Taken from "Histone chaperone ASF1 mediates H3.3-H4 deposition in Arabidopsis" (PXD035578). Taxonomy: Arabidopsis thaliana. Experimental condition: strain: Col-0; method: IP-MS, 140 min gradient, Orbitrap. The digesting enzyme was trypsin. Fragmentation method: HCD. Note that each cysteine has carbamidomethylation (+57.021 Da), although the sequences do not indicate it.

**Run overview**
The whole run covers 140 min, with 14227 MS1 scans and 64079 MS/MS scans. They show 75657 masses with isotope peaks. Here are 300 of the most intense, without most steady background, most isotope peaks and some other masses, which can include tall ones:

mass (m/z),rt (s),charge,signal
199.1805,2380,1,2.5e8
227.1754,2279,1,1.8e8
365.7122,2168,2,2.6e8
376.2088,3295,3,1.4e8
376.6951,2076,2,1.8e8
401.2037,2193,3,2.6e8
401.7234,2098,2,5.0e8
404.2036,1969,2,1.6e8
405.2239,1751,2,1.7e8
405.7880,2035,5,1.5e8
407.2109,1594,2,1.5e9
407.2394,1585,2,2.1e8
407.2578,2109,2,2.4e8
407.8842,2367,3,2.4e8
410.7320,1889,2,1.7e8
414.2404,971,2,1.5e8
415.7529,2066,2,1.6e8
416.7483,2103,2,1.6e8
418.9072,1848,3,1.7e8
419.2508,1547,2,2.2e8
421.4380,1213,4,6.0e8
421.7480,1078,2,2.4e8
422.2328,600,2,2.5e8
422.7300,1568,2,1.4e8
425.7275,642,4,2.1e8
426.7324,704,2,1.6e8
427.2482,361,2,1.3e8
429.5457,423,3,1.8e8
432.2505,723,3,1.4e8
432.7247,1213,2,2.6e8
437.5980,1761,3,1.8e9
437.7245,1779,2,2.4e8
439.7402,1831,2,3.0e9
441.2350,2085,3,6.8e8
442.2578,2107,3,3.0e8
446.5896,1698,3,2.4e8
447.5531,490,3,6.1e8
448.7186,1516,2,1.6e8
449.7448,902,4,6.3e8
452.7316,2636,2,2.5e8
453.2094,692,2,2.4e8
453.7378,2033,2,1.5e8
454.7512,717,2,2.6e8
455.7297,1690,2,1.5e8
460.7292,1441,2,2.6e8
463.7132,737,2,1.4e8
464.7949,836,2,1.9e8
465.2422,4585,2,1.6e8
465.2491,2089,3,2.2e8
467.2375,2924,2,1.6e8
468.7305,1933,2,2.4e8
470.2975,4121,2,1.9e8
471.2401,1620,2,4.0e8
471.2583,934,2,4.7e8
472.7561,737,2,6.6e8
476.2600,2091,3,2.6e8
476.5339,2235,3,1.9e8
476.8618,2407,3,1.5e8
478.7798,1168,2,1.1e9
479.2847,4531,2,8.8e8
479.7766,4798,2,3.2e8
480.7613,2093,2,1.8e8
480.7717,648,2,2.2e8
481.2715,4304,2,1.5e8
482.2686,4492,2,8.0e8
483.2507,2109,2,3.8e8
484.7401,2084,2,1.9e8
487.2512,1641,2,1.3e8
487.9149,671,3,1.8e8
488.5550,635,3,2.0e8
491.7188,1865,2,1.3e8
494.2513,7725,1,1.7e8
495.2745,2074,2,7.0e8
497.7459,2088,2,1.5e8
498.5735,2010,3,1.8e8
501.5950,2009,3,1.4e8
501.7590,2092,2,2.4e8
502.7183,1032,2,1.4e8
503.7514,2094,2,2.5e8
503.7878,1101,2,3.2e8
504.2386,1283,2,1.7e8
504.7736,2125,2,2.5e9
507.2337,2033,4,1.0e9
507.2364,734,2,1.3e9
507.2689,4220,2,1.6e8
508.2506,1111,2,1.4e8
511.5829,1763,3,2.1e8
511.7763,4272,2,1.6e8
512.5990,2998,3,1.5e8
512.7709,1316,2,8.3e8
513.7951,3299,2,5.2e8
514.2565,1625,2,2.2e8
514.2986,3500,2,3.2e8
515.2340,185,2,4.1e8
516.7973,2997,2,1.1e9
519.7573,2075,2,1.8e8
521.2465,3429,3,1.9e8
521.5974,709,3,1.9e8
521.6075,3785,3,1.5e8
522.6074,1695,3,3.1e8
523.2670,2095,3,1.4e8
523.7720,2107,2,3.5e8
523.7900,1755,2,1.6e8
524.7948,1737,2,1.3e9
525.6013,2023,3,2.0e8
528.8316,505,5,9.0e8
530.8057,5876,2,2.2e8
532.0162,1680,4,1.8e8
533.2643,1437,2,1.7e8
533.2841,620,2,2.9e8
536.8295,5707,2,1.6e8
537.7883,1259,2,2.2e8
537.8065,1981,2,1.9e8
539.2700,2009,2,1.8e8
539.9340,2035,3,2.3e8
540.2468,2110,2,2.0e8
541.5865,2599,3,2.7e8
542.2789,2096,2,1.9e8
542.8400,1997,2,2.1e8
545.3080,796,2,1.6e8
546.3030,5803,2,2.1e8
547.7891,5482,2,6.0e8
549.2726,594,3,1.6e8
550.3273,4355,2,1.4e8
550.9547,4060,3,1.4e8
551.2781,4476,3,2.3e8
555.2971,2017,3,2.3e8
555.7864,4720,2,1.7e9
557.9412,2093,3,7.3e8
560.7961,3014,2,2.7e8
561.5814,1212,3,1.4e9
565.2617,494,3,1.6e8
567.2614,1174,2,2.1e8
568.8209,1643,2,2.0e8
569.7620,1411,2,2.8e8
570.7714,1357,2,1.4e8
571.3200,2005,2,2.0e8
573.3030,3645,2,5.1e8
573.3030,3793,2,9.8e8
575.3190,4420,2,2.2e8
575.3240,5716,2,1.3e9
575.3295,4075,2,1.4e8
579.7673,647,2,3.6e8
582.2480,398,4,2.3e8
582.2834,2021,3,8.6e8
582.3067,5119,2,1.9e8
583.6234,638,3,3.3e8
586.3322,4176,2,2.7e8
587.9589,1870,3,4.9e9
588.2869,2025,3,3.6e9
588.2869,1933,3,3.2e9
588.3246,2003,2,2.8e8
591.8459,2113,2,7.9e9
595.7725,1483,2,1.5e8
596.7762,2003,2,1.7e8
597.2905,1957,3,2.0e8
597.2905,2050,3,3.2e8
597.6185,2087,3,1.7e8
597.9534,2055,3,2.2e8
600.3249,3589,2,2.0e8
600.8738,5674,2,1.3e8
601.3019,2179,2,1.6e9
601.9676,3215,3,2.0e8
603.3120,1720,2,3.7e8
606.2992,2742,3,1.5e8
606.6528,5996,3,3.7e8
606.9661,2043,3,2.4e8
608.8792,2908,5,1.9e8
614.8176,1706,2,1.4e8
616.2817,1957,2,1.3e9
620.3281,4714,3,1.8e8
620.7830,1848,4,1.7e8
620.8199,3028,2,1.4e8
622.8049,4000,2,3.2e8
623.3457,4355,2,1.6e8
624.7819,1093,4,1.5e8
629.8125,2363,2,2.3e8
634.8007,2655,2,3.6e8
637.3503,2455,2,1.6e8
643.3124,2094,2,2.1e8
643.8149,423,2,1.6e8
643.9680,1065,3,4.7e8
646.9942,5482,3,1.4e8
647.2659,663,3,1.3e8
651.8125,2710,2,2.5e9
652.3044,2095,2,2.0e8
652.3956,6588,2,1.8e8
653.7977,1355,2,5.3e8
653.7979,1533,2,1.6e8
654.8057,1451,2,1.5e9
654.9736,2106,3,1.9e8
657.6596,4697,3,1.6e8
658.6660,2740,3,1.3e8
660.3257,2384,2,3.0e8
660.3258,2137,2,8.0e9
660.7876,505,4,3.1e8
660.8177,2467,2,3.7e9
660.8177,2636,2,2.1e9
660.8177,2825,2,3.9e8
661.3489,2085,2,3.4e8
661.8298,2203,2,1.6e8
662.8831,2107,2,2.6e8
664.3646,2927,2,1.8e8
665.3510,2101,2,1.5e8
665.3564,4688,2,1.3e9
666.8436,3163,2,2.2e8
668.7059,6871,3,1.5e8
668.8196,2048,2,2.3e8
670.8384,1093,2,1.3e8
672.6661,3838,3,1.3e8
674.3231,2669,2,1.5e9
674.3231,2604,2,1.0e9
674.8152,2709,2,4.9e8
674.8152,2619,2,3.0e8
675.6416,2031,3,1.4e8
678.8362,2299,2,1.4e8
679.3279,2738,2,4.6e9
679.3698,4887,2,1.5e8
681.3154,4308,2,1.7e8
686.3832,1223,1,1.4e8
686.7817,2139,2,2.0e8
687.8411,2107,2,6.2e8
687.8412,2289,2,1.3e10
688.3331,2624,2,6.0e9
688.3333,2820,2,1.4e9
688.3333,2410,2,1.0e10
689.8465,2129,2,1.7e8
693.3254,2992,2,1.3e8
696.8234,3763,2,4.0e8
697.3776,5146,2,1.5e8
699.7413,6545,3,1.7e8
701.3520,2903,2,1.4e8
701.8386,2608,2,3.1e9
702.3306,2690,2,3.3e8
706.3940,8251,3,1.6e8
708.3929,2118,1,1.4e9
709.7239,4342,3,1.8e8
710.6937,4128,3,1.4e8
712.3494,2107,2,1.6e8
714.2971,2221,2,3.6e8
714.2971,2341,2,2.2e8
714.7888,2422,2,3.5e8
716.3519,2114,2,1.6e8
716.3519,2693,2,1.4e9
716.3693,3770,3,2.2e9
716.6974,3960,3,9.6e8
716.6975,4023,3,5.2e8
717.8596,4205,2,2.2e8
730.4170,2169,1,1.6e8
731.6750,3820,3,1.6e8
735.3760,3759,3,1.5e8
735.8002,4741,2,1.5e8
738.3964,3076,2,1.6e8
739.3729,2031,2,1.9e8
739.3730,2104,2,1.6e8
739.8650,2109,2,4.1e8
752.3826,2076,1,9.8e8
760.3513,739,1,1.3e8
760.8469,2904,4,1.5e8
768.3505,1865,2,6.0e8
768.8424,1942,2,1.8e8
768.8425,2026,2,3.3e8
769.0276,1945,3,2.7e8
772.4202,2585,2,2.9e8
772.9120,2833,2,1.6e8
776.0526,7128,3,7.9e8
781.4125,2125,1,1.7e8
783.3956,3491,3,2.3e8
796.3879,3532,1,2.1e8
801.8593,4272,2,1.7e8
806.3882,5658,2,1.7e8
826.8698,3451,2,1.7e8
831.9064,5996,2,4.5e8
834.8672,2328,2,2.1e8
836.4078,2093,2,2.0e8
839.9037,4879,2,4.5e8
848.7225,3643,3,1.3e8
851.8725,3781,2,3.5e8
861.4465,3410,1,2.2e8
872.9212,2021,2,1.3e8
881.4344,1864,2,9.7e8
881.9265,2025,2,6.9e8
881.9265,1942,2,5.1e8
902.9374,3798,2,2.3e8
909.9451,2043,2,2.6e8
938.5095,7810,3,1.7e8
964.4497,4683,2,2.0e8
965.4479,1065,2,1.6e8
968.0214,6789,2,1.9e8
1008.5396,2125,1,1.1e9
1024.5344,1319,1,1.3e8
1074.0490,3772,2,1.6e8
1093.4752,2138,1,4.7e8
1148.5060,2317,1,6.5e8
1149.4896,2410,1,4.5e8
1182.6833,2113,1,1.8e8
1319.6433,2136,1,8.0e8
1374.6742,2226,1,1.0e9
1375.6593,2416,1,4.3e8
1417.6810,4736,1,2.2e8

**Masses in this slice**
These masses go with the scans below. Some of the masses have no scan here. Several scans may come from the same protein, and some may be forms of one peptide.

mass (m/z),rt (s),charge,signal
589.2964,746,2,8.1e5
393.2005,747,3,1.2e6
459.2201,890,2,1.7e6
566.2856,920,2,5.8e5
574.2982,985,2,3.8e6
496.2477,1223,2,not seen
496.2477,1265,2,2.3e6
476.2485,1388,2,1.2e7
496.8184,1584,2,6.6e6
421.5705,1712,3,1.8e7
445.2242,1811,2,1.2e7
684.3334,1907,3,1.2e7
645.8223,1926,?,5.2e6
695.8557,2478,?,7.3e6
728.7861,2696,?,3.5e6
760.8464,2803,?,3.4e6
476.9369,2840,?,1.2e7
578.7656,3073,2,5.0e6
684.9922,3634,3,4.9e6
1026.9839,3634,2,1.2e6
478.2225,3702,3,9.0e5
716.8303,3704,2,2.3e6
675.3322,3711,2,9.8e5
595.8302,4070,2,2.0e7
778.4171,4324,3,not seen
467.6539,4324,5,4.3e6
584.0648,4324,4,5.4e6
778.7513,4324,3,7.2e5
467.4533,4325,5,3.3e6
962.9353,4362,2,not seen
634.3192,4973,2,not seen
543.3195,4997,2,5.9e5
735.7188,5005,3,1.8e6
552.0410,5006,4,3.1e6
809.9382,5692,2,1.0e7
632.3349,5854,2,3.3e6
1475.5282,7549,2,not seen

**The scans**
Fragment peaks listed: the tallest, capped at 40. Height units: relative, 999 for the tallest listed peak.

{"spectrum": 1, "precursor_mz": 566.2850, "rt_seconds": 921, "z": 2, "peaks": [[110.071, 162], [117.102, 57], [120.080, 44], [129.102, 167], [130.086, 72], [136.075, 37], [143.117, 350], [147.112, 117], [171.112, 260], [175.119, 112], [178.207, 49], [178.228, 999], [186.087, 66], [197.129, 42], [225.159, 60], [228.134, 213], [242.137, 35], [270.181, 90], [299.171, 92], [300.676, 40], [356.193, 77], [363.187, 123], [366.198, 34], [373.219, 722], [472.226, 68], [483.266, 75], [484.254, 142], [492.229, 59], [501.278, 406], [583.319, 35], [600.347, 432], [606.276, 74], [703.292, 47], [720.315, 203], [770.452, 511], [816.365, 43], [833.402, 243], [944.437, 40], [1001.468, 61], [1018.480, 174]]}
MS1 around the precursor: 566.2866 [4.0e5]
Suggested sequence: LGQLNNESEK
Confidence: 0.99
From: G-box-binding factor 2 (GBF2, P42775)
Annotated peaks:
y1-H2O	129.102
y1-NH3	130.086
a2	143.117
y1	147.112
b2	171.112
b3	299.171
internal-QLN	356.193
y3	363.187
y8-H2O++	472.226
y4	492.229
y5	606.276
y6-NH3	703.292
y6	720.315
y7-NH3	816.365
y7	833.402
y8-NH3	944.437
y9	1018.480

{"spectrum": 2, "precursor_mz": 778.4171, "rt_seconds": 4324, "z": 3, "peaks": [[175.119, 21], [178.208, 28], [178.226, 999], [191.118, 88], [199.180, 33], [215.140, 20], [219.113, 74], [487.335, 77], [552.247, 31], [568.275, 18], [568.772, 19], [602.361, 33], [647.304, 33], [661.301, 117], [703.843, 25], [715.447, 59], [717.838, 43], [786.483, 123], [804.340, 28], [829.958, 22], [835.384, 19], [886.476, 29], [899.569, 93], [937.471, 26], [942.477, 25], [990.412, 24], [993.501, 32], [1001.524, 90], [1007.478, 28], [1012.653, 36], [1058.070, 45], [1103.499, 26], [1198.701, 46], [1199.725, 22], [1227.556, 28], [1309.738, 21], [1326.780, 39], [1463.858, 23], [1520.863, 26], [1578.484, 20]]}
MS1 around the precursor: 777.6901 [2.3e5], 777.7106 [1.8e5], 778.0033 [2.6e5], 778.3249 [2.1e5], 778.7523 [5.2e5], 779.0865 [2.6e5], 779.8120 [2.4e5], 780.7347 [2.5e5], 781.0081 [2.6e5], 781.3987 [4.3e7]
Suggested sequence: AFITENHGHQGEILAIDALRK
Confidence: 0.99
From: U3 snoRNP-associated protein-like YAO (YAO, Q9M0V4)
Annotated peaks:
a2	191.118
internal-IT	215.140
b2	219.113
y4	487.335
b10++	568.275
b10++ isotope	568.772
y5	602.361
b12++	661.301
y6	715.447
b13++	717.838
y7	786.483
y16++	886.476
y8	899.569
y17-NH3++	942.477
y18++	1001.524
b9	1007.478
y9	1012.653
y19++	1058.070
y11	1198.701
y12-NH3	1309.738
y12	1326.780
y13	1463.858
y14	1520.863

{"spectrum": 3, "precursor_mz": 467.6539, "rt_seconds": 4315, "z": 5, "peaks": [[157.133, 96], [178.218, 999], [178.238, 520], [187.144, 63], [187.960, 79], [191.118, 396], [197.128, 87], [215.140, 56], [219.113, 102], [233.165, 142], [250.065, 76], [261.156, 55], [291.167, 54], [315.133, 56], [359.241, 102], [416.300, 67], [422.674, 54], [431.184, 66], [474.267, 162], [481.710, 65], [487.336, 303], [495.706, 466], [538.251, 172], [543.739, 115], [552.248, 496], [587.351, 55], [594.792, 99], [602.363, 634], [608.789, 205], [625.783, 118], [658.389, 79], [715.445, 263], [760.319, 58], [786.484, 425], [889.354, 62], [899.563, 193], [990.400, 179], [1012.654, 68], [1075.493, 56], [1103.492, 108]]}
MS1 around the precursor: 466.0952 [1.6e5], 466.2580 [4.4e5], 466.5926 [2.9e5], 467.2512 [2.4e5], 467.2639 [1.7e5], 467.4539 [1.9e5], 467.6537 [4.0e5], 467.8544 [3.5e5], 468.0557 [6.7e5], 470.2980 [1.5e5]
Suggested sequence: AFITENHGHQGEILAIDALRK isolated at M+1
Confidence: 0.90
From: U3 snoRNP-associated protein-like YAO (YAO, Q9M0V4)
Annotated peaks:
a2	191.118
b2	219.113
internal-QGE	315.133
y3	416.300
y4	487.336
y5	602.363
y6	715.445
y7	786.484
y8	899.563
y9	1012.654

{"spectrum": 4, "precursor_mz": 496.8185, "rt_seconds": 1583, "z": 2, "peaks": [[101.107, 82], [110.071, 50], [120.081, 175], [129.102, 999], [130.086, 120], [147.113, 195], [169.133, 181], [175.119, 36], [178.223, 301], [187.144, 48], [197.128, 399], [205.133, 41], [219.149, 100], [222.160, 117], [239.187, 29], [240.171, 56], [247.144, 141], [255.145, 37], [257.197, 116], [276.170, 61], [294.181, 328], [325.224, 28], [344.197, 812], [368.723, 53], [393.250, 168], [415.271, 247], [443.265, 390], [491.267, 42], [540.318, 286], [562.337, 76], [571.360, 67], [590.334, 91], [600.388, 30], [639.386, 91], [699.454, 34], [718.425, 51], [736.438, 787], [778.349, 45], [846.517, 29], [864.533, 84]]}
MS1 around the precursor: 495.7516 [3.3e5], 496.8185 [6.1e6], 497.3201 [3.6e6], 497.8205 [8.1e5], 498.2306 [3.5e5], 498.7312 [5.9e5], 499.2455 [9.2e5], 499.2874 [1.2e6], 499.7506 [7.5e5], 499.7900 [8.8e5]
Suggested sequence: KKPVFVFK
Confidence: 0.99
From: U3 snoRNP-associated protein-like YAO (YAO, Q9M0V4)
Annotated peaks:
a1	101.107
imm(F)	120.081
y1-H2O	129.102
y1-NH3	130.086
y1	147.113
b2-H2O	239.187
b2-NH3	240.171
b2	257.197
y2-H2O	276.170
y2	294.181
internal-KPV	325.224
internal-PVF	344.197
y6++	368.723
y3	393.250
internal-PVFV	443.265
y4	540.318
internal-PVFVF	590.334
b5	600.388
y5	639.386
b6	699.454
y6	736.438
b7	846.517
y7	864.533

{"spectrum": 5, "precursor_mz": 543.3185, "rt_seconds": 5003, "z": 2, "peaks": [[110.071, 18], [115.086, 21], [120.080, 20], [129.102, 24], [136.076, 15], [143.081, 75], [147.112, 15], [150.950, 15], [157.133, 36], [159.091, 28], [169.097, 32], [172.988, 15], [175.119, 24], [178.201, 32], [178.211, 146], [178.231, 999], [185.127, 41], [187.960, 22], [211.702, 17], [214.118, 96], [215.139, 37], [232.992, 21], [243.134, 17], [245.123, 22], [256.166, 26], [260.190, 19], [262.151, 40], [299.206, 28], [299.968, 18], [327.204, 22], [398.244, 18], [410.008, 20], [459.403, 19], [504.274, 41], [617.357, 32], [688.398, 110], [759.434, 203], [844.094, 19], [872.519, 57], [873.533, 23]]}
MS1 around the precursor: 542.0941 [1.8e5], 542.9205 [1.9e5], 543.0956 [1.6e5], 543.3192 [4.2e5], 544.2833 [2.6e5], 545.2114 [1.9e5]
Suggested sequence: AAAIAAILESR
Confidence: 0.99
From: Peptidyl-prolyl cis-trans isomerase CYP65 (CYP65, Q9FJX0)
Annotated peaks:
a2	115.086
b2	143.081
y1	175.119
b3	214.118
y2-NH3	245.123
internal-AAI	256.166
y2	262.151
a4	299.206
b4	327.204
b5	398.244
y4	504.274
y5	617.357
y6	688.398
y7	759.434
y8	872.519

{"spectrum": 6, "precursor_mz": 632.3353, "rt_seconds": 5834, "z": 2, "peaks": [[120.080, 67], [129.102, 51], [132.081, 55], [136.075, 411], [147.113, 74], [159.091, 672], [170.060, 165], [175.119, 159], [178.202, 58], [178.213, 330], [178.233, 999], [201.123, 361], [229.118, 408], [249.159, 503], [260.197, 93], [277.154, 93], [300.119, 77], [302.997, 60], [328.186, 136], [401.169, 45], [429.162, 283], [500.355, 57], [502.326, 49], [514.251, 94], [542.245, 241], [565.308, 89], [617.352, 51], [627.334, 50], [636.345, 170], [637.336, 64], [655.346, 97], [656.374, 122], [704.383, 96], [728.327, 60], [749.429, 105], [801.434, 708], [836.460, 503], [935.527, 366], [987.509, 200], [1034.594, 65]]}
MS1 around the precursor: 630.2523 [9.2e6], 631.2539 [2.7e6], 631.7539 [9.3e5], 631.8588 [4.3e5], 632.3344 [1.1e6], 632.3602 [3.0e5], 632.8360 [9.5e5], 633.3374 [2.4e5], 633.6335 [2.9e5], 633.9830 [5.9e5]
Suggested sequence: YIWPSDEILK
Confidence: 0.99
From: U3 snoRNP-associated protein-like YAO (YAO, Q9M0V4)
Annotated peaks:
y1-H2O	129.102
imm(Y)	136.075
y1	147.113
imm(W)	159.091
a2	249.159
y2	260.197
b2	277.154
internal-PSD	300.119
internal-PSDE	429.162
y4	502.326
internal-PSDEI	542.245
y5	617.352
y6	704.383
y7	801.434
y8	987.509

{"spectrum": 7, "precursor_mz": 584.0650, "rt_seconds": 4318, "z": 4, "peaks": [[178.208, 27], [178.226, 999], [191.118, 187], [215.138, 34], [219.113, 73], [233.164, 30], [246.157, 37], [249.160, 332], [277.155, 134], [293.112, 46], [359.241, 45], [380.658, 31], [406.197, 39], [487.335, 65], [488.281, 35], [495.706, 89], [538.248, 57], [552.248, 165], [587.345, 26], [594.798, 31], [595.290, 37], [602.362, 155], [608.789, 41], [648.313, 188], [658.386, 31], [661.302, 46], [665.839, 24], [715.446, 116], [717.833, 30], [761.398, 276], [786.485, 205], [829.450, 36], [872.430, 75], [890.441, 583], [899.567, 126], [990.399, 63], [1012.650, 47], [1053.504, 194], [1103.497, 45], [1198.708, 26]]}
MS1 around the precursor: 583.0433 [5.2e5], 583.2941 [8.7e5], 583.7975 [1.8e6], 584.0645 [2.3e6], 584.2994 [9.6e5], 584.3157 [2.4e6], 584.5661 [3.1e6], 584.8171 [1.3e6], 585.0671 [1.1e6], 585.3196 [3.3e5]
The same neutral mass as scan 2, in a different charge state and at about the same time. The peaks in common include that scan's b12++, y4, y5, y6, y7, y8, y9 and y11.
Suggested sequence: AFITENHGHQGEILAIDALRK
Confidence: 0.90
From: U3 snoRNP-associated protein-like YAO (YAO, Q9M0V4)
Annotated peaks:
a2	191.118
b2	219.113
y4	487.335
y5	602.362
b12++	661.302
y6	715.446
y7	786.485
y8	899.567
y9	1012.650
y11	1198.708

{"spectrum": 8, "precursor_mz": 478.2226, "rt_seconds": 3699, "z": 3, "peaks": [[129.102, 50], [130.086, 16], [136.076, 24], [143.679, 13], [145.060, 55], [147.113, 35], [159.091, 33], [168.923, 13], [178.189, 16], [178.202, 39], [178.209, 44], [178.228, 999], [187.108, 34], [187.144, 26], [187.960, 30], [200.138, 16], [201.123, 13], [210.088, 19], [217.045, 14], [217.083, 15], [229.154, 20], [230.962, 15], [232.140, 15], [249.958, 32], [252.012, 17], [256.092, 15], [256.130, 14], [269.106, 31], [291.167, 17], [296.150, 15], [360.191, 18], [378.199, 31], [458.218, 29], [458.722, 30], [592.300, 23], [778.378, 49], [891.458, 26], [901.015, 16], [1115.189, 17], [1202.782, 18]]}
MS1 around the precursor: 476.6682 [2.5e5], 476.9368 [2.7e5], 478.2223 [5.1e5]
Suggested sequence: DGTIMHWDVSSGK
Confidence: 0.99
From: U3 snoRNP-associated protein-like YAO (YAO, Q9M0V4)
Annotated peaks:
y1-H2O	129.102
y1-NH3	130.086
a2	145.060
y1	147.113
imm(W)	159.091
y2-NH3	187.108
b3-H2O	256.092
y3	291.167
y4-H2O	360.191
y4	378.199
y8++	458.218
y8++ isotope	458.722
y6	592.300
y7	778.378

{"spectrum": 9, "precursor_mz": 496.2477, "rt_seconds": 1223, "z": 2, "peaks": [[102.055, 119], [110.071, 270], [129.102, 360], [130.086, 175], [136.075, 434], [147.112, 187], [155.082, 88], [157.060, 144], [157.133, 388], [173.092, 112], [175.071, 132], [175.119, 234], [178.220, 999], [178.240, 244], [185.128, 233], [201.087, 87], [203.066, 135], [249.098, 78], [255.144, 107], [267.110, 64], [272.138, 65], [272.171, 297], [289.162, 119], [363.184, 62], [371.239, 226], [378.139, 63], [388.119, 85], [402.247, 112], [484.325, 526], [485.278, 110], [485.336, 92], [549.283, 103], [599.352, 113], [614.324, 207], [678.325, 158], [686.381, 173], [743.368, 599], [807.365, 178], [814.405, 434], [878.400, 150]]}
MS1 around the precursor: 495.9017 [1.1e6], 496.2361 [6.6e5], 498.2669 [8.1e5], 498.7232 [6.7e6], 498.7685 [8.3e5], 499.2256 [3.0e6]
Suggested sequence: LAEEM[+15.9949]LNR
Confidence: 0.99
From: U3 snoRNP-associated protein-like YAO (YAO, Q9M0V4)
Annotated peaks:
imm(E)	102.055
a2	157.133
y1	175.119
b2	185.128
y2-NH3	272.138
y2	289.162
y3	402.247
y4	549.283
y5-CH4SO	614.324
y5	678.325
y6-CH4SO	743.368
y6	807.365
y7-CH4SO	814.405
y7	878.400

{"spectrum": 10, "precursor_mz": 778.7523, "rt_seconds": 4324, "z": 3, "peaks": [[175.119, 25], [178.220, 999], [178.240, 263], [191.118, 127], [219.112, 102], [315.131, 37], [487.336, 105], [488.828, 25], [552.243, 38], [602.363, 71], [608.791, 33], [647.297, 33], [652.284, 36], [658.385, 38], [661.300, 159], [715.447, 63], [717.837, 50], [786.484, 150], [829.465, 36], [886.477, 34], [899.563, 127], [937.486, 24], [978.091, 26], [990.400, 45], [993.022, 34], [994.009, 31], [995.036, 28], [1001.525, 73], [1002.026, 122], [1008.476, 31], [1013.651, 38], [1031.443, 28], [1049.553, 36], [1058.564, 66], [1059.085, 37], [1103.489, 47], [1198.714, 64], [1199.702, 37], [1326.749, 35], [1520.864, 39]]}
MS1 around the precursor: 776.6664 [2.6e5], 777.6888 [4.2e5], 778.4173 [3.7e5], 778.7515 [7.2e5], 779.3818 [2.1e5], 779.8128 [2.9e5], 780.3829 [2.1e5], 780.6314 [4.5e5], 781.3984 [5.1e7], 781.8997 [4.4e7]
Suggested sequence: AFITENHGHQGEILAIDALRK isolated at M+1
Confidence: 0.99
From: U3 snoRNP-associated protein-like YAO (YAO, Q9M0V4)
Annotated peaks:
a2	191.118
b2	219.112
internal-QGE	315.131
y4	487.336
y5	602.363
b12-H2O++	652.284
b12++	661.300
y6	715.447
b13++	717.837
y7	786.484
y15++	829.465
y16++	886.477
y8	899.563
y18-NH3++	993.022
y18++	1001.525
y18++ isotope	1002.026
y19-NH3++	1049.553
y11	1198.714
y14	1520.864

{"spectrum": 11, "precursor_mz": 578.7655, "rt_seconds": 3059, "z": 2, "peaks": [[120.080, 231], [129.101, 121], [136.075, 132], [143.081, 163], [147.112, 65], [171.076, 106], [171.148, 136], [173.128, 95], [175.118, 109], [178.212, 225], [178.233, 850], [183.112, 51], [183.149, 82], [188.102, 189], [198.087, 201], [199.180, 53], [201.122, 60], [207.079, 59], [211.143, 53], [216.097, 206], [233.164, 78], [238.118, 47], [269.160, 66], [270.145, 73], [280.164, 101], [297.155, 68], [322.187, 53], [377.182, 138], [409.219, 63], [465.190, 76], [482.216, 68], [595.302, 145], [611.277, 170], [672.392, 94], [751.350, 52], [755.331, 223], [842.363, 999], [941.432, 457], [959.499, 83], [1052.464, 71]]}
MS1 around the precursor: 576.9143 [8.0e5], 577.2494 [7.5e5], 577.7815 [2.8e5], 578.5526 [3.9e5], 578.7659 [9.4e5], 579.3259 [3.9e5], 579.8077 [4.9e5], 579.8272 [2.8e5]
Suggested sequence: NTVSCLCFR
Confidence: 0.99
From: U3 snoRNP-associated protein-like YAO (YAO, Q9M0V4)
Annotated peaks:
imm(F)	120.080
internal-TV-CO	173.128
y1	175.118
internal-TV-H2O	183.112
a2	188.102
b2-H2O	198.087
internal-TV	201.122
b2	216.097
b3-H2O	297.155
y2	322.187
y3-NH3	465.190
y3	482.216
y4	595.302
y5	755.331
y6	842.363
y7	941.432

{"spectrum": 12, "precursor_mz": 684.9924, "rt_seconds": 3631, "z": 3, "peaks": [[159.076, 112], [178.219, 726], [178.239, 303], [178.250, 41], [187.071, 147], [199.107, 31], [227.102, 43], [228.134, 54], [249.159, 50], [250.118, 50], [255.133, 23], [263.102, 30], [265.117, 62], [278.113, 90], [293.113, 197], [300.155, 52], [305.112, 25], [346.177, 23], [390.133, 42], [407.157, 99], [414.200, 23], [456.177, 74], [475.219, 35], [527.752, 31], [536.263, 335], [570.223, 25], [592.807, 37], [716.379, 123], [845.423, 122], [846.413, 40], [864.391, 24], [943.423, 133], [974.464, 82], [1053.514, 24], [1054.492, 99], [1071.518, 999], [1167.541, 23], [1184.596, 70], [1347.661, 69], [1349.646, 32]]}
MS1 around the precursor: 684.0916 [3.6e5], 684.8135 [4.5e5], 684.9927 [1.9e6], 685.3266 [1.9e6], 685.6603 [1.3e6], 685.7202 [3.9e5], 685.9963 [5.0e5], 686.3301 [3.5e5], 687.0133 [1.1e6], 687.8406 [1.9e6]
Suggested sequence: DALNYEYIPEEGQNNRK
Confidence: 0.99
From: Glyoxal oxidase-related protein (At5g19580, F4K172)
Annotated peaks:
a2	159.076
b2	187.071
internal-PE-CO	199.107
internal-PE	227.102
internal-LN	228.134
internal-NY-CO	250.118
internal-YE-CO	265.117
internal-NY	278.113
internal-YE	293.113
b3	300.155
internal-NYE	407.157
b4	414.200
internal-YEY	456.177
y9-NH3++	527.752
y9++	536.263
y10++	592.807
y6	716.379
y7	845.423
y8	974.464
y9-H2O	1053.514
y9-NH3	1054.492
y9	1071.518
y10	1184.596
y11	1347.661

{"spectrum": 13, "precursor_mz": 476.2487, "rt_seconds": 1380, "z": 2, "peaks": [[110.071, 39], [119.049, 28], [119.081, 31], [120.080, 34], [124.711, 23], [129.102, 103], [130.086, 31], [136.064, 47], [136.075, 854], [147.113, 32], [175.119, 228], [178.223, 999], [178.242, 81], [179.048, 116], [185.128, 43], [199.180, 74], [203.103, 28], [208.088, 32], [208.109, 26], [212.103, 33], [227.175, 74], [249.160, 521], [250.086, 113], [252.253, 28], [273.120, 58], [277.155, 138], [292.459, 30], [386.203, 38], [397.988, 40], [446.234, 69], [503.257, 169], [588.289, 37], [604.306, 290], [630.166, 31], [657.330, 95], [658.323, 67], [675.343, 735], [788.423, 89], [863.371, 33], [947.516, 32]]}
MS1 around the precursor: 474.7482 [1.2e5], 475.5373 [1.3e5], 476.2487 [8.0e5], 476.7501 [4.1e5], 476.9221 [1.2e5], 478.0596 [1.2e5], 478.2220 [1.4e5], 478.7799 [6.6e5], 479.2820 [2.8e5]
Suggested sequence: YLATGGVDR
Confidence: 0.99
From: U3 snoRNP-associated protein-like YAO (YAO, Q9M0V4)
Annotated peaks:
imm(Y)	136.075
y1	175.119
internal-LA	185.128
a2	249.160
y2-NH3	273.120
b2	277.155
y8-NH3++	386.203
y4	446.234
y5	503.257
y6	604.306
y7-H2O	657.330
y7-NH3	658.323
y7	675.343
y8	788.423

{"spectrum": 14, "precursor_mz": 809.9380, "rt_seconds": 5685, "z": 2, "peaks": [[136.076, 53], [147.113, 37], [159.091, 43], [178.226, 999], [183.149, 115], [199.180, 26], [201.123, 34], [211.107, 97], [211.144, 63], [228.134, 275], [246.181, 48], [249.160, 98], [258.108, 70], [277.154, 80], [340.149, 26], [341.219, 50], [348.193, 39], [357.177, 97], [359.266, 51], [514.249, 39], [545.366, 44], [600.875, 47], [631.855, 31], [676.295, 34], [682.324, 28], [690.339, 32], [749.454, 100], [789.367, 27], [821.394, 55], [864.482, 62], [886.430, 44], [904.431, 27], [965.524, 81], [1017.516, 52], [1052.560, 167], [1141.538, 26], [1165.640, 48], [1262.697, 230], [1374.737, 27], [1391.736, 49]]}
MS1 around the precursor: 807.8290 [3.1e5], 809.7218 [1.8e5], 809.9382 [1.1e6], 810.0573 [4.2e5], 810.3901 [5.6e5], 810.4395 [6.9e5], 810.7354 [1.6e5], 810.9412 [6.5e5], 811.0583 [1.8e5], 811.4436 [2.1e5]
Suggested sequence: VQEPLSTDGFSVIVK
Confidence: 0.99
From: U3 snoRNP-associated protein-like YAO (YAO, Q9M0V4)
Annotated peaks:
y1	147.113
internal-PL-CO	183.149
internal-LS	201.123
b2-NH3	211.107
internal-PL	211.144
b2	228.134
y2	246.181
internal-QE	258.108
b3-NH3	340.149
b3	357.177
y3	359.266
internal-PLSTD	514.249
y5	545.366
y12++	631.855
y7	749.454
y8	864.482
y9	965.524
y10	1052.560
y11	1165.640
y12	1262.697
y13	1391.736

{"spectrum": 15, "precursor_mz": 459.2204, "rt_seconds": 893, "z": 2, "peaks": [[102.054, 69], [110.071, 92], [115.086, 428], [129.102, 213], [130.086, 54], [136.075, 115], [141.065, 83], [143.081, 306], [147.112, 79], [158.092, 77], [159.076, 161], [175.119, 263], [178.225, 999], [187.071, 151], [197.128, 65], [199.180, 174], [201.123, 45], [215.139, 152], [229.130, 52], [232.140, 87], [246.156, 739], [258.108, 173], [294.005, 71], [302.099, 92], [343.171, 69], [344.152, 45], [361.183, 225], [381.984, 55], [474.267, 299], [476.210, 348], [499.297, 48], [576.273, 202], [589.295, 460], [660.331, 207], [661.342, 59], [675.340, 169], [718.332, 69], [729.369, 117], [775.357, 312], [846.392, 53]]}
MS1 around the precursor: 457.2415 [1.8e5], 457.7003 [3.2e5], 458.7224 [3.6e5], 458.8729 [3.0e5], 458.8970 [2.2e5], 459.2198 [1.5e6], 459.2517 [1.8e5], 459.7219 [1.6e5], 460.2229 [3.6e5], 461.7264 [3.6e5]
Suggested sequence: AADADLDAR
Confidence: 0.99
From: DNA replication licensing factor MCM2 (MCM2, Q9LPD9)
Annotated peaks:
a2	115.086
b2	143.081
y1-NH3	158.092
internal-AD-CO	159.076
y1	175.119
internal-AD	187.071
y2-NH3	229.130
y2	246.156
b3	258.108
internal-DAD	302.099
y3-H2O	343.171
y3	361.183
y4	474.267
y5	589.295
y6	660.331
y7	775.357
y8	846.392

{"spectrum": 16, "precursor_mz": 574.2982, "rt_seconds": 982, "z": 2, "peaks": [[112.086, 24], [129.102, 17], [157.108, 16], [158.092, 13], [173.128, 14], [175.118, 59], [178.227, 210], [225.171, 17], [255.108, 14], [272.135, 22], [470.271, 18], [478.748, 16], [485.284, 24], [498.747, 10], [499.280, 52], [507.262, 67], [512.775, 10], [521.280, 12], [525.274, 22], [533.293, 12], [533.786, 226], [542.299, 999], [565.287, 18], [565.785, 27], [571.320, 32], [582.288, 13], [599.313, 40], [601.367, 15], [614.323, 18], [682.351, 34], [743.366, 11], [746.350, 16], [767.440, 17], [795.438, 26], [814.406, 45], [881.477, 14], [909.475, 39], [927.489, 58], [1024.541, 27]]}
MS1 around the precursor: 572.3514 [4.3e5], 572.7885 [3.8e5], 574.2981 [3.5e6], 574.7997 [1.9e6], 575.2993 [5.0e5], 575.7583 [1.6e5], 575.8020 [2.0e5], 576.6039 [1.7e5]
Suggested sequence: RLAEEM[+15.9949]LNR
Confidence: 0.90
From: U3 snoRNP-associated protein-like YAO (YAO, Q9M0V4)
Annotated peaks:
imm(R-NH3)	112.086
y1-H2O	157.108
y1-NH3	158.092
y1	175.118
y2-NH3	272.135
b4	470.271
y4-CH4SO	485.284
precursor-CH4SO++	542.299
precursor-H2O++	565.287
precursor-NH3++	565.785
a5	571.320
b5-NH3	582.288
b5	599.313
y5-CH4SO	614.323
b6-CH4SO	682.351
y6-CH4SO	743.366
b6	746.350
b7-CH4SO	795.438
y7-CH4SO	814.406
b8-CH4SO	909.475
y8-CH4SO	927.489

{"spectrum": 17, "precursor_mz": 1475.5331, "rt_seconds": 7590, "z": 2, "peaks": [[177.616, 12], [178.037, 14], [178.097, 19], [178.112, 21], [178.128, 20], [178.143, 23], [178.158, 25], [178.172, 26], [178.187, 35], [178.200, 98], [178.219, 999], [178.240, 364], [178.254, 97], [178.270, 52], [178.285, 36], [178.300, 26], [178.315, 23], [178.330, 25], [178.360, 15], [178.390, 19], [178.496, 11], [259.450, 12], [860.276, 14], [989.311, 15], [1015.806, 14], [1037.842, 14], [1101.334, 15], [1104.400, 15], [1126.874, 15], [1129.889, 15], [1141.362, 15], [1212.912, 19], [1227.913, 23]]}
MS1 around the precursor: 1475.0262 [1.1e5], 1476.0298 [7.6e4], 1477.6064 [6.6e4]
Suggested sequence: unidentified

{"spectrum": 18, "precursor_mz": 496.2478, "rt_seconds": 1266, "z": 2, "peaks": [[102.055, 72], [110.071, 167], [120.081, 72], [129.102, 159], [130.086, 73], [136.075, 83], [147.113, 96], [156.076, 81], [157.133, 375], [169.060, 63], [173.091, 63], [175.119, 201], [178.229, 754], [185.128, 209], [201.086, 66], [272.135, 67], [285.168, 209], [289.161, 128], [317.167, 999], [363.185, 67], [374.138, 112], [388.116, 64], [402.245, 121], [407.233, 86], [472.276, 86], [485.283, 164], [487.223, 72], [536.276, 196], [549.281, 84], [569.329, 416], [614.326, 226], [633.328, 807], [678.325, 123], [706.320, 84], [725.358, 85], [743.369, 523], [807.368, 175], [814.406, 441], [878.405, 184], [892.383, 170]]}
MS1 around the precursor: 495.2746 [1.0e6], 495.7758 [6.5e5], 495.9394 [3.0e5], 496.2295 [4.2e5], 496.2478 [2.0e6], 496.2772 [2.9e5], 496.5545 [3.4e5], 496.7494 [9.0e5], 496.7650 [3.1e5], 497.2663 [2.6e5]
The same precursor as scan 9. Shared peaks include scan 9's b2, y1, y2, y3, y4, y5, y6 and y7.
Suggested sequence: LAEEM[+15.9949]LNR
Confidence: 0.99
From: U3 snoRNP-associated protein-like YAO (YAO, Q9M0V4)
Annotated peaks:
imm(E)	102.055
a2	157.133
y1	175.119
b2	185.128
y2-NH3	272.135
y2	289.161
y3	402.245
y4-CH4SO	485.283
y4	549.281
y5-CH4SO	614.326
y5	678.325
y6-CH4SO	743.369
y6	807.368
y7-CH4SO	814.406
y7	878.405

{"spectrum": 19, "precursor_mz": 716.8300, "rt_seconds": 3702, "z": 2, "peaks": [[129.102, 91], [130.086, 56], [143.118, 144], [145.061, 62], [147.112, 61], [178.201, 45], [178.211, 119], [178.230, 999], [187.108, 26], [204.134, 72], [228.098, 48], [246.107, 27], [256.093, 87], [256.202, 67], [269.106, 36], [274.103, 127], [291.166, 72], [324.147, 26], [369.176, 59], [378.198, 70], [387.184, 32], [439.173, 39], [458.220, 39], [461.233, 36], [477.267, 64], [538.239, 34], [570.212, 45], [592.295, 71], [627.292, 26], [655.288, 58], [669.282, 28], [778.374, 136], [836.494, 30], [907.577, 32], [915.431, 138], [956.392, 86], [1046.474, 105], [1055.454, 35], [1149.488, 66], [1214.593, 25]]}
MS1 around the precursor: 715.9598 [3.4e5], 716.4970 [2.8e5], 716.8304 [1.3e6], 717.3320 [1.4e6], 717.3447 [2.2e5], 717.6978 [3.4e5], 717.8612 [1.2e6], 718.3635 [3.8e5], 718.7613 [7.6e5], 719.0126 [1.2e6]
Same neutral mass as scan 8, at another charge and at about the same time. Recurring here: scan 8's y1, y3, y4, y6, y7 and y8++.
Suggested sequence: DGTIMHWDVSSGK
Confidence: 0.99
From: U3 snoRNP-associated protein-like YAO (YAO, Q9M0V4)
Annotated peaks:
y1-H2O	129.102
y1-NH3	130.086
a2	145.061
y1	147.112
y2-NH3	187.108
y2	204.134
a3	246.107
b3-H2O	256.093
internal-MH	269.106
b3	274.103
y3	291.166
internal-HW	324.147
b4-H2O	369.176
y4	378.198
b4	387.184
internal-HWD	439.173
y8++	458.220
y5	477.267
internal-HWDV	538.239
internal-MHWD	570.212
y6	592.295
a6	627.292
b6	655.288
y7	778.374
y8	915.431
b8	956.392
y9	1046.474
b9	1055.454

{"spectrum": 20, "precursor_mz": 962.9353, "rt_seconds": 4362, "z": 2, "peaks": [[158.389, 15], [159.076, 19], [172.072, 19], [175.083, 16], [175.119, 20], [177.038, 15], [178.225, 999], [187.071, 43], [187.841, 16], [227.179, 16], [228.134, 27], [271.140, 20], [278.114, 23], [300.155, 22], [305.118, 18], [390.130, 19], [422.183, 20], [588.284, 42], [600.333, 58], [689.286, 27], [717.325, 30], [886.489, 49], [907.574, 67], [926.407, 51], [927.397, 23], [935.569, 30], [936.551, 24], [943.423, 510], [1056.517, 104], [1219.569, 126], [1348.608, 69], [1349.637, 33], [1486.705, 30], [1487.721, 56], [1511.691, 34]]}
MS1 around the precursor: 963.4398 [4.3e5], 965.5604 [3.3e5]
Relative to scan 12, the neutral mass is about 128.10 Da lighter. Shared peaks include scan 12's b2 and b3. Shifted by that mass: scan 12's y6 to 588.284 (y5 here), y7 to 717.325 (y6 here), y9 to 943.423 (y8 here), y10 to 1056.517 (y9 here), y11 to 1219.569 (y10 here).
Suggested sequence: DALNYEYIPEEGQNNR
Confidence: 0.99
From: Glyoxal oxidase-related protein (At5g19580, F4K172)
Annotated peaks:
a2	159.076
y1	175.119
b2	187.071
internal-LN	228.134
internal-NY	278.114
b3	300.155
y5	588.284
b6-NH3	689.286
y6	717.325
y8-NH3	926.407
y8	943.423
y9	1056.517
y10	1219.569
y11	1348.608
y12	1511.691

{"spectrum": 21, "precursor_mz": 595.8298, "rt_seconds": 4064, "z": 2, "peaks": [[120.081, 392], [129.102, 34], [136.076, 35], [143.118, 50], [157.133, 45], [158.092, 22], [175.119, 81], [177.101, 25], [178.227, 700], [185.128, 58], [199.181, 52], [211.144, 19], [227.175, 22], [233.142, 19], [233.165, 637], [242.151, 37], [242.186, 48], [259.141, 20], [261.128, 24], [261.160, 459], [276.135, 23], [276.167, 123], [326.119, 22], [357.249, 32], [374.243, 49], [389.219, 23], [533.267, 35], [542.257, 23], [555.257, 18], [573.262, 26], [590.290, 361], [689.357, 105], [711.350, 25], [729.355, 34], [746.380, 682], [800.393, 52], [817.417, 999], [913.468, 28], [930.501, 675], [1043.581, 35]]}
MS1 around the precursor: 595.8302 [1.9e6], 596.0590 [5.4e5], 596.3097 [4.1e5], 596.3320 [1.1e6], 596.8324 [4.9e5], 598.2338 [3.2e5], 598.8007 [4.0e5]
Suggested sequence: FLIAGVGQETR
Confidence: 0.99
From: U3 snoRNP-associated protein-like YAO (YAO, Q9M0V4)
Annotated peaks:
imm(F)	120.081
internal-IA-CO	157.133
y1-NH3	158.092
y1	175.119
internal-IA	185.128
internal-LI-CO	199.181
internal-LI	227.175
a2	233.165
internal-IAG	242.151
y2-NH3	259.141
b2	261.160
y2	276.167
b3	374.243
y4	533.267
y5-NH3	573.262
y5	590.290
y6	689.357
y7-NH3	729.355
y7	746.380
y8-NH3	800.393
y8	817.417
y9-NH3	913.468
y9	930.501
y10	1043.581

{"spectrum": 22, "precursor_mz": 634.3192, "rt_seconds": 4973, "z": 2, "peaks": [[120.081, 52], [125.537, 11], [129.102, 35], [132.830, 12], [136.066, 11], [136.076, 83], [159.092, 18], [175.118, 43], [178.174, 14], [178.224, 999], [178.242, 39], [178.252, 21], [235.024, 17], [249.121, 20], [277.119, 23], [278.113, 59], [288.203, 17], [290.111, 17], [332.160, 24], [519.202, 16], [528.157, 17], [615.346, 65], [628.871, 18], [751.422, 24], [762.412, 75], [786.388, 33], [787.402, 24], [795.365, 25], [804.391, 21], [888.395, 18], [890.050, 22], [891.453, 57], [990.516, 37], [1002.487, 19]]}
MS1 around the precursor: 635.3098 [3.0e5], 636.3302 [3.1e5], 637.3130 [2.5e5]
Suggested sequence: YNVEFPTELR
Confidence: 0.99
From: Glyoxal oxidase-related protein (At5g19580, F4K172)
Annotated peaks:
imm(F)	120.081
imm(Y)	136.076
y1	175.118
b2	278.113
y2	288.203
y5	615.346
y6	762.412
y7	891.453
y8	990.516

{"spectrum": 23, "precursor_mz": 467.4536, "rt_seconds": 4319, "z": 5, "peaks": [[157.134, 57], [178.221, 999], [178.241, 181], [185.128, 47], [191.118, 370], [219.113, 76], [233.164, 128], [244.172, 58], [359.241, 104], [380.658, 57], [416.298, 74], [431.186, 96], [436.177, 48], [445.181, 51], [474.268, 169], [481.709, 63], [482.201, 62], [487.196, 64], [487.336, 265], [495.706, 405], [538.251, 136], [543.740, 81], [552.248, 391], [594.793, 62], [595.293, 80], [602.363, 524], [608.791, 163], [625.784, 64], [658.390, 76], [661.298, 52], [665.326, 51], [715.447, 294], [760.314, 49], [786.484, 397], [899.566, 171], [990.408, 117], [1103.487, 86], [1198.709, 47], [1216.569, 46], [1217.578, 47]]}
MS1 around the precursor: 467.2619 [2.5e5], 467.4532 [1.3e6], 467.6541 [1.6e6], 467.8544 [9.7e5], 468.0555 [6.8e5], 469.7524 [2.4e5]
The same neutral mass as scan 7, in a different charge state and at about the same time. The peaks in common include that scan's b2, b12++, y4, y5, y6, y7, y8 and y11.
Suggested sequence: AFITENHGHQGEILAIDALRK
Confidence: 0.90
From: U3 snoRNP-associated protein-like YAO (YAO, Q9M0V4)
Annotated peaks:
a2	191.118
b2	219.113
y4++	244.172
y3	416.298
internal-TENH	482.201
y4	487.336
y5	602.363
b12++	661.298
y6	715.447
y7	786.484
y8	899.566
y11	1198.709

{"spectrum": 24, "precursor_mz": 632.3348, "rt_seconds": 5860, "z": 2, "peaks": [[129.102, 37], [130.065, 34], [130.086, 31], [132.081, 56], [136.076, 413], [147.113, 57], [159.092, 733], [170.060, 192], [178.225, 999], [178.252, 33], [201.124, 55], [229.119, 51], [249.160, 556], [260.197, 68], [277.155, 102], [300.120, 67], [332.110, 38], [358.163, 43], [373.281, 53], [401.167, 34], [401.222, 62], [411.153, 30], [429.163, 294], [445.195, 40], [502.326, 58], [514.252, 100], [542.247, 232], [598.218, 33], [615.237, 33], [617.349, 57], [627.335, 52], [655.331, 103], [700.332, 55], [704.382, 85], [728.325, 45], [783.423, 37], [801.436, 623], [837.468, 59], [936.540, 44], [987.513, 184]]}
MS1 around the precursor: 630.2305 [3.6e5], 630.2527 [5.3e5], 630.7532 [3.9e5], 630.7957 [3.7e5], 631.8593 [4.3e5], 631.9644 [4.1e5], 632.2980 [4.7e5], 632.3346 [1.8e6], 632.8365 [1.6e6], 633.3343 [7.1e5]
The same precursor as scan 6 and at about the same time. Recurring here: that scan's b2, y1, y2, y4, y5, y6, y7 and y8.
Suggested sequence: YIWPSDEILK
Confidence: 0.99
From: U3 snoRNP-associated protein-like YAO (YAO, Q9M0V4)
Annotated peaks:
y1-H2O	129.102
y1-NH3	130.086
imm(Y)	136.076
y1	147.113
imm(W)	159.092
a2	249.160
y2	260.197
b2	277.155
internal-PSD	300.120
internal-SDE	332.110
internal-DEI	358.163
y3	373.281
y7++	401.222
internal-PSDE	429.163
internal-SDEI	445.195
y4	502.326
internal-PSDEI	542.247
y5	617.349
internal-PSDEIL	655.331
y6	704.382
y7-H2O	783.423
y7	801.436
y8	987.513

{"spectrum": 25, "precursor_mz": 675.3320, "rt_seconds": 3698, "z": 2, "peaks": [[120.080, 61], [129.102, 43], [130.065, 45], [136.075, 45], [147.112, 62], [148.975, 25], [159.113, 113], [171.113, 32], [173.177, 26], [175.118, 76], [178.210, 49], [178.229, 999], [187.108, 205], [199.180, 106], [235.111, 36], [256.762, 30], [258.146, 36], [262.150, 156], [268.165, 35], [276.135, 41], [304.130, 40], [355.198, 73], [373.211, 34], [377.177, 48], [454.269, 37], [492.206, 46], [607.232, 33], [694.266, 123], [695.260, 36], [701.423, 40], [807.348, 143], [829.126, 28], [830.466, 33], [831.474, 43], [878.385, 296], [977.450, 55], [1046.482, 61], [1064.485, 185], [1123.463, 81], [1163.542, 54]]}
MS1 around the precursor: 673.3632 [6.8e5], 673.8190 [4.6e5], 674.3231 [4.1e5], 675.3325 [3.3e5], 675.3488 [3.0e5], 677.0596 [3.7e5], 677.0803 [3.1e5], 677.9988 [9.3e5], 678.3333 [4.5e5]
Suggested sequence: SVVSVALSDDDSR
Confidence: 0.99
From: U3 snoRNP-associated protein-like YAO (YAO, Q9M0V4)
Annotated peaks:
a2	159.113
internal-VA	171.113
y1	175.118
b2	187.108
internal-SVA	258.146
y2	262.150
b3-H2O	268.165
b4-H2O	355.198
b4	373.211
y3	377.177
b5-H2O	454.269
y4	492.206
y5	607.232
y6	694.266
y7	807.348
y8	878.385
y9	977.450
y10-H2O	1046.482
y10	1064.485
y11	1163.542

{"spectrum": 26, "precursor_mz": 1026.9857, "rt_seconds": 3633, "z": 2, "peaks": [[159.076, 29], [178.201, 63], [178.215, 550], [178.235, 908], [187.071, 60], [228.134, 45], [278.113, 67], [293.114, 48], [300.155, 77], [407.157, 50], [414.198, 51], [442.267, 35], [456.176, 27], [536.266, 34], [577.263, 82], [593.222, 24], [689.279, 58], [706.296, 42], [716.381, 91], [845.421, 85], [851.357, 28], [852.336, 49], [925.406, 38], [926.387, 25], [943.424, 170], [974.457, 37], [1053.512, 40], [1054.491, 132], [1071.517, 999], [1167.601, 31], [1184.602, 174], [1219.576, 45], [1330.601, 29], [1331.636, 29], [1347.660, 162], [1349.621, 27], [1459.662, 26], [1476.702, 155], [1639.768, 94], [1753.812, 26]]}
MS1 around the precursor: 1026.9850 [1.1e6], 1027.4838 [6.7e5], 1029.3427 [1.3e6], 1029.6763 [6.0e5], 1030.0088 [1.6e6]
The same neutral mass as scan 12, in a different charge state and at about the same time. Recurring here: that scan's b4, y6, y7, y8, y9, y9++, y10 and y11.
Suggested sequence: DALNYEYIPEEGQNNRK
Confidence: 0.99
From: Glyoxal oxidase-related protein (At5g19580, F4K172)
Annotated peaks:
a2	159.076
b2	187.071
internal-LN	228.134
internal-NY	278.113
internal-YE	293.114
b3	300.155
internal-NYE	407.157
b4	414.198
internal-YEY	456.176
y9++	536.266
b5	577.263
b6-NH3	689.279
y6	716.381
y7	845.421
b7-H2O	851.357
b7-NH3	852.336
y8	974.457
y9-H2O	1053.512
y9-NH3	1054.491
y9	1071.517
y10	1184.602
y11	1347.660
y12	1476.702
y13	1639.768
y14	1753.812

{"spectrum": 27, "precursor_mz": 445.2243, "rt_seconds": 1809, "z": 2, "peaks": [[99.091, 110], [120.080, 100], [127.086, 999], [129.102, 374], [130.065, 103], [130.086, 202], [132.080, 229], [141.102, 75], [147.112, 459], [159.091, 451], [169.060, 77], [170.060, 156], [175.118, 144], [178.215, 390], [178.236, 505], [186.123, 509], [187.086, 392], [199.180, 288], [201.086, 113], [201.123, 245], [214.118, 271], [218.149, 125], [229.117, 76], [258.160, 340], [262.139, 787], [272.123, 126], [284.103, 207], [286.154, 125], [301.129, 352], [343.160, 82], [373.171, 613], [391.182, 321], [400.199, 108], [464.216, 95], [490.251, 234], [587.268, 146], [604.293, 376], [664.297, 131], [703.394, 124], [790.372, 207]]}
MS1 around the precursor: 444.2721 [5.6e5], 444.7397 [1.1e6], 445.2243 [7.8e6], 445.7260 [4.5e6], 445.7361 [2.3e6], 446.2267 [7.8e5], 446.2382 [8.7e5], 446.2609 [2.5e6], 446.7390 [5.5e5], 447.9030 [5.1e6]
Suggested sequence: VWNVEDK
Confidence: 0.99
From: U3 snoRNP-associated protein-like YAO (YAO, Q9M0V4)
Annotated peaks:
y1-H2O	129.102
y1-NH3	130.086
y1	147.112
imm(W)	159.091
internal-NV-CO	186.123
internal-VE-CO	201.123
internal-NV	214.118
internal-VE	229.117
a2	258.160
y2	262.139
b2	286.154
internal-WN	301.129
internal-NVE	343.160
y3-H2O	373.171
y3	391.182
b3	400.199
y4	490.251
y5-NH3	587.268
y5	604.293
y6	790.372

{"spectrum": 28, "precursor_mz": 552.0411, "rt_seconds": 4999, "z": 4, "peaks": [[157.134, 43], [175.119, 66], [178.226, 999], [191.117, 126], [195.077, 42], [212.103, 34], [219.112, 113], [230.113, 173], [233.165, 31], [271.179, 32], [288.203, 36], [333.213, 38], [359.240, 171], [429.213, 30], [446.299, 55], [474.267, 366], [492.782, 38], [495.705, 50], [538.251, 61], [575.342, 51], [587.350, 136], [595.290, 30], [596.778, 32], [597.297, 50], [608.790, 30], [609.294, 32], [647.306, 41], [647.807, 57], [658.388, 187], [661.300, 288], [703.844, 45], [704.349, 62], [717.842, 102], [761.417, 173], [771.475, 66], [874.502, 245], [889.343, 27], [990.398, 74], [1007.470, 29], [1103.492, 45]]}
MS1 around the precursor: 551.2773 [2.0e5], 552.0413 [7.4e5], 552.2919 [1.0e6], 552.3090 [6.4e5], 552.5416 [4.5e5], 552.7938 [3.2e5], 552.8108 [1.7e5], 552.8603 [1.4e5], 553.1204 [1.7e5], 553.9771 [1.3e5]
Relative to scan 2, the neutral mass is about 128.09 Da lighter. Recurring here: scan 2's b2, b9, b12++ and b13++. Moved by the same mass: scan 2's y4 to 359.240 (y3 here), y5 to 474.267 (y4 here), y6 to 587.350 (y5 here), y7 to 658.388 (y6 here), y8 to 771.475 (y7 here).
Suggested sequence: AFITENHGHQGEILAIDALR
Confidence: 0.99
From: U3 snoRNP-associated protein-like YAO (YAO, Q9M0V4)
Annotated peaks:
y1	175.119
a2	191.117
b2	219.112
y2-NH3	271.179
y2	288.203
y3	359.240
y4	474.267
y5	587.350
b11++	596.778
y6	658.388
b12++	661.300
b13++	717.842
y7	771.475
b9	1007.470

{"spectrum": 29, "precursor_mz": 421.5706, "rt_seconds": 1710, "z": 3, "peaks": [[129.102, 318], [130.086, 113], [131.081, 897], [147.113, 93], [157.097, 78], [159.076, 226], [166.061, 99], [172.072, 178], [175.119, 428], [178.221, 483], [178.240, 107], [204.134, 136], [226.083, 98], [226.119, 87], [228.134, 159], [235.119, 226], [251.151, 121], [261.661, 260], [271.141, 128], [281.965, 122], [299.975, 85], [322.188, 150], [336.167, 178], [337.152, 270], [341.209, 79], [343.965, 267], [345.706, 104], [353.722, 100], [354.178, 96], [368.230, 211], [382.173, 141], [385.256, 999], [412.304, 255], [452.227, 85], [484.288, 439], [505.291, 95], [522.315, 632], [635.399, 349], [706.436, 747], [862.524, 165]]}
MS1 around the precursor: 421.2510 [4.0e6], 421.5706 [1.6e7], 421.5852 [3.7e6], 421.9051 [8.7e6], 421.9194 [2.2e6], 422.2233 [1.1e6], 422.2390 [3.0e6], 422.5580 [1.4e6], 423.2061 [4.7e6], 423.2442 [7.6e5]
Suggested sequence: SAQNGVAIHPLR
Confidence: 0.99
From: U3 snoRNP-associated protein-like YAO (YAO, Q9M0V4) (or a close relative)
Annotated peaks:
internal-GV-CO	129.102
a2	131.081
internal-GV	157.097
b2	159.076
internal-NG	172.072
y1	175.119
internal-GVA	228.134
internal-HP	235.119
internal-IH	251.151
y4++	261.661
internal-NGV	271.141
internal-AIH	322.188
y6++	353.722
y3-NH3	368.230
y3	385.256
y4-NH3	505.291
y4	522.315
y5	635.399
y6	706.436
y8	862.524

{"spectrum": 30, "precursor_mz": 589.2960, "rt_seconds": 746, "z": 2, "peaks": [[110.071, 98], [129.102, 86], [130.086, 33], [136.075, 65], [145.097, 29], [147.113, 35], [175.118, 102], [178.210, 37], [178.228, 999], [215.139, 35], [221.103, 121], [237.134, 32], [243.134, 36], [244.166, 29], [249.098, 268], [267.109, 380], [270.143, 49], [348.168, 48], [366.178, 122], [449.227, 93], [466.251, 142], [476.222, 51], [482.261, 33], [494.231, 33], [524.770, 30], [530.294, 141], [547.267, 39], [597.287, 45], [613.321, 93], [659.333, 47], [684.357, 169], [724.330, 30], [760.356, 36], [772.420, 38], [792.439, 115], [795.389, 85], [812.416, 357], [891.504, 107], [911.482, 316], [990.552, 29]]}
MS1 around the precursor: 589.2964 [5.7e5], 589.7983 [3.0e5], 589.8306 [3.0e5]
Suggested sequence: EHVQAFPGHR
Confidence: 0.99
From: U3 snoRNP-associated protein-like YAO (YAO, Q9M0V4)
Annotated peaks:
imm(H)	110.071
y1	175.118
internal-HV	237.134
b2-H2O	249.098
b2	267.109
b3-H2O	348.168
b3	366.178
y4-NH3	449.227
y4	466.251
b4-H2O	476.222
b4	494.231
y9++	524.770
b5-H2O	547.267
y5	613.321
y6	684.357
y7-NH3	795.389
y7	812.416
y8	911.482

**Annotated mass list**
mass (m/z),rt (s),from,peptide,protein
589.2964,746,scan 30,EHVQAFPGHR,YAO
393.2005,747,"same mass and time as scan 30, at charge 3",EHVQAFPGHR,YAO
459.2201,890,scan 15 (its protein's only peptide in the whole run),AADADLDAR,MCM2 (rests on one peptide)
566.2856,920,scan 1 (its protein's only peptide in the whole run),LGQLNNESEK,GBF2 (rests on one peptide)
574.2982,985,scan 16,RLAEEM[+15.9949]LNR,YAO
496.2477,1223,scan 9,LAEEM[+15.9949]LNR,YAO
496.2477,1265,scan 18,LAEEM[+15.9949]LNR,YAO
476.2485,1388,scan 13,YLATGGVDR,YAO
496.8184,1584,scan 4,KKPVFVFK,YAO
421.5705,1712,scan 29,SAQNGVAIHPLR,YAO (or a close relative)
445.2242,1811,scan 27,VWNVEDK,YAO
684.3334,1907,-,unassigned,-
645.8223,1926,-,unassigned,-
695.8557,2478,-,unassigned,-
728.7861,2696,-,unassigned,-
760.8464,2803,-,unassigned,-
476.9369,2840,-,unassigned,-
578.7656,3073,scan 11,NTVSCLCFR,YAO
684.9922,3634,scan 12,DALNYEYIPEEGQNNRK,Glyoxal oxidase-related protein (F4K172)
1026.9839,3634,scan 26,DALNYEYIPEEGQNNRK,Glyoxal oxidase-related protein (F4K172)
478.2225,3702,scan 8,DGTIMHWDVSSGK,YAO
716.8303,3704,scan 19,DGTIMHWDVSSGK,YAO
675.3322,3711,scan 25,SVVSVALSDDDSR,YAO
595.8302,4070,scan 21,FLIAGVGQETR,YAO
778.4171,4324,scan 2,AFITENHGHQGEILAIDALRK,YAO
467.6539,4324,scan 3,AFITENHGHQGEILAIDALRK isolated at M+1,YAO
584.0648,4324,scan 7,AFITENHGHQGEILAIDALRK,YAO
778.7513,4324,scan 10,AFITENHGHQGEILAIDALRK isolated at M+1,YAO
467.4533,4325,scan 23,AFITENHGHQGEILAIDALRK,YAO
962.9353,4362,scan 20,DALNYEYIPEEGQNNR,Glyoxal oxidase-related protein (F4K172)
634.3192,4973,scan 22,YNVEFPTELR,Glyoxal oxidase-related protein (F4K172)
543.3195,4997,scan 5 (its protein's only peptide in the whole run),AAAIAAILESR,CYP65 (rests on one peptide)
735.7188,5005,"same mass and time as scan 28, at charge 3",AFITENHGHQGEILAIDALR,YAO
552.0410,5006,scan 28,AFITENHGHQGEILAIDALR,YAO
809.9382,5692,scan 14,VQEPLSTDGFSVIVK,YAO
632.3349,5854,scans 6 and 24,YIWPSDEILK,YAO
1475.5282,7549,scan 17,unassigned,-

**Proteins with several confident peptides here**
- Scans 2, 3, 4, 6, 7, 8, 9, 10, 11, 13, 14, 16, 18, 19, 21, 23, 24, 25, 27, 28, 29 and 30: 15 peptides of U3 snoRNP-associated protein-like YAO (YAO, Q9M0V4). These scans cover residues 88-96, 145-159, 163-175, 182-194, 198-207, 236-244, 255-273, 290-317, 377-384, 472-482 and 491-502 of its 504 residues. 1 of the peptides could also come from a close relative.
- Scans 12, 20, 22 and 26: 3 peptides of Glyoxal oxidase-related protein (At5g19580, F4K172). These scans cover residues 226-242 and 462-471 of its 594 residues.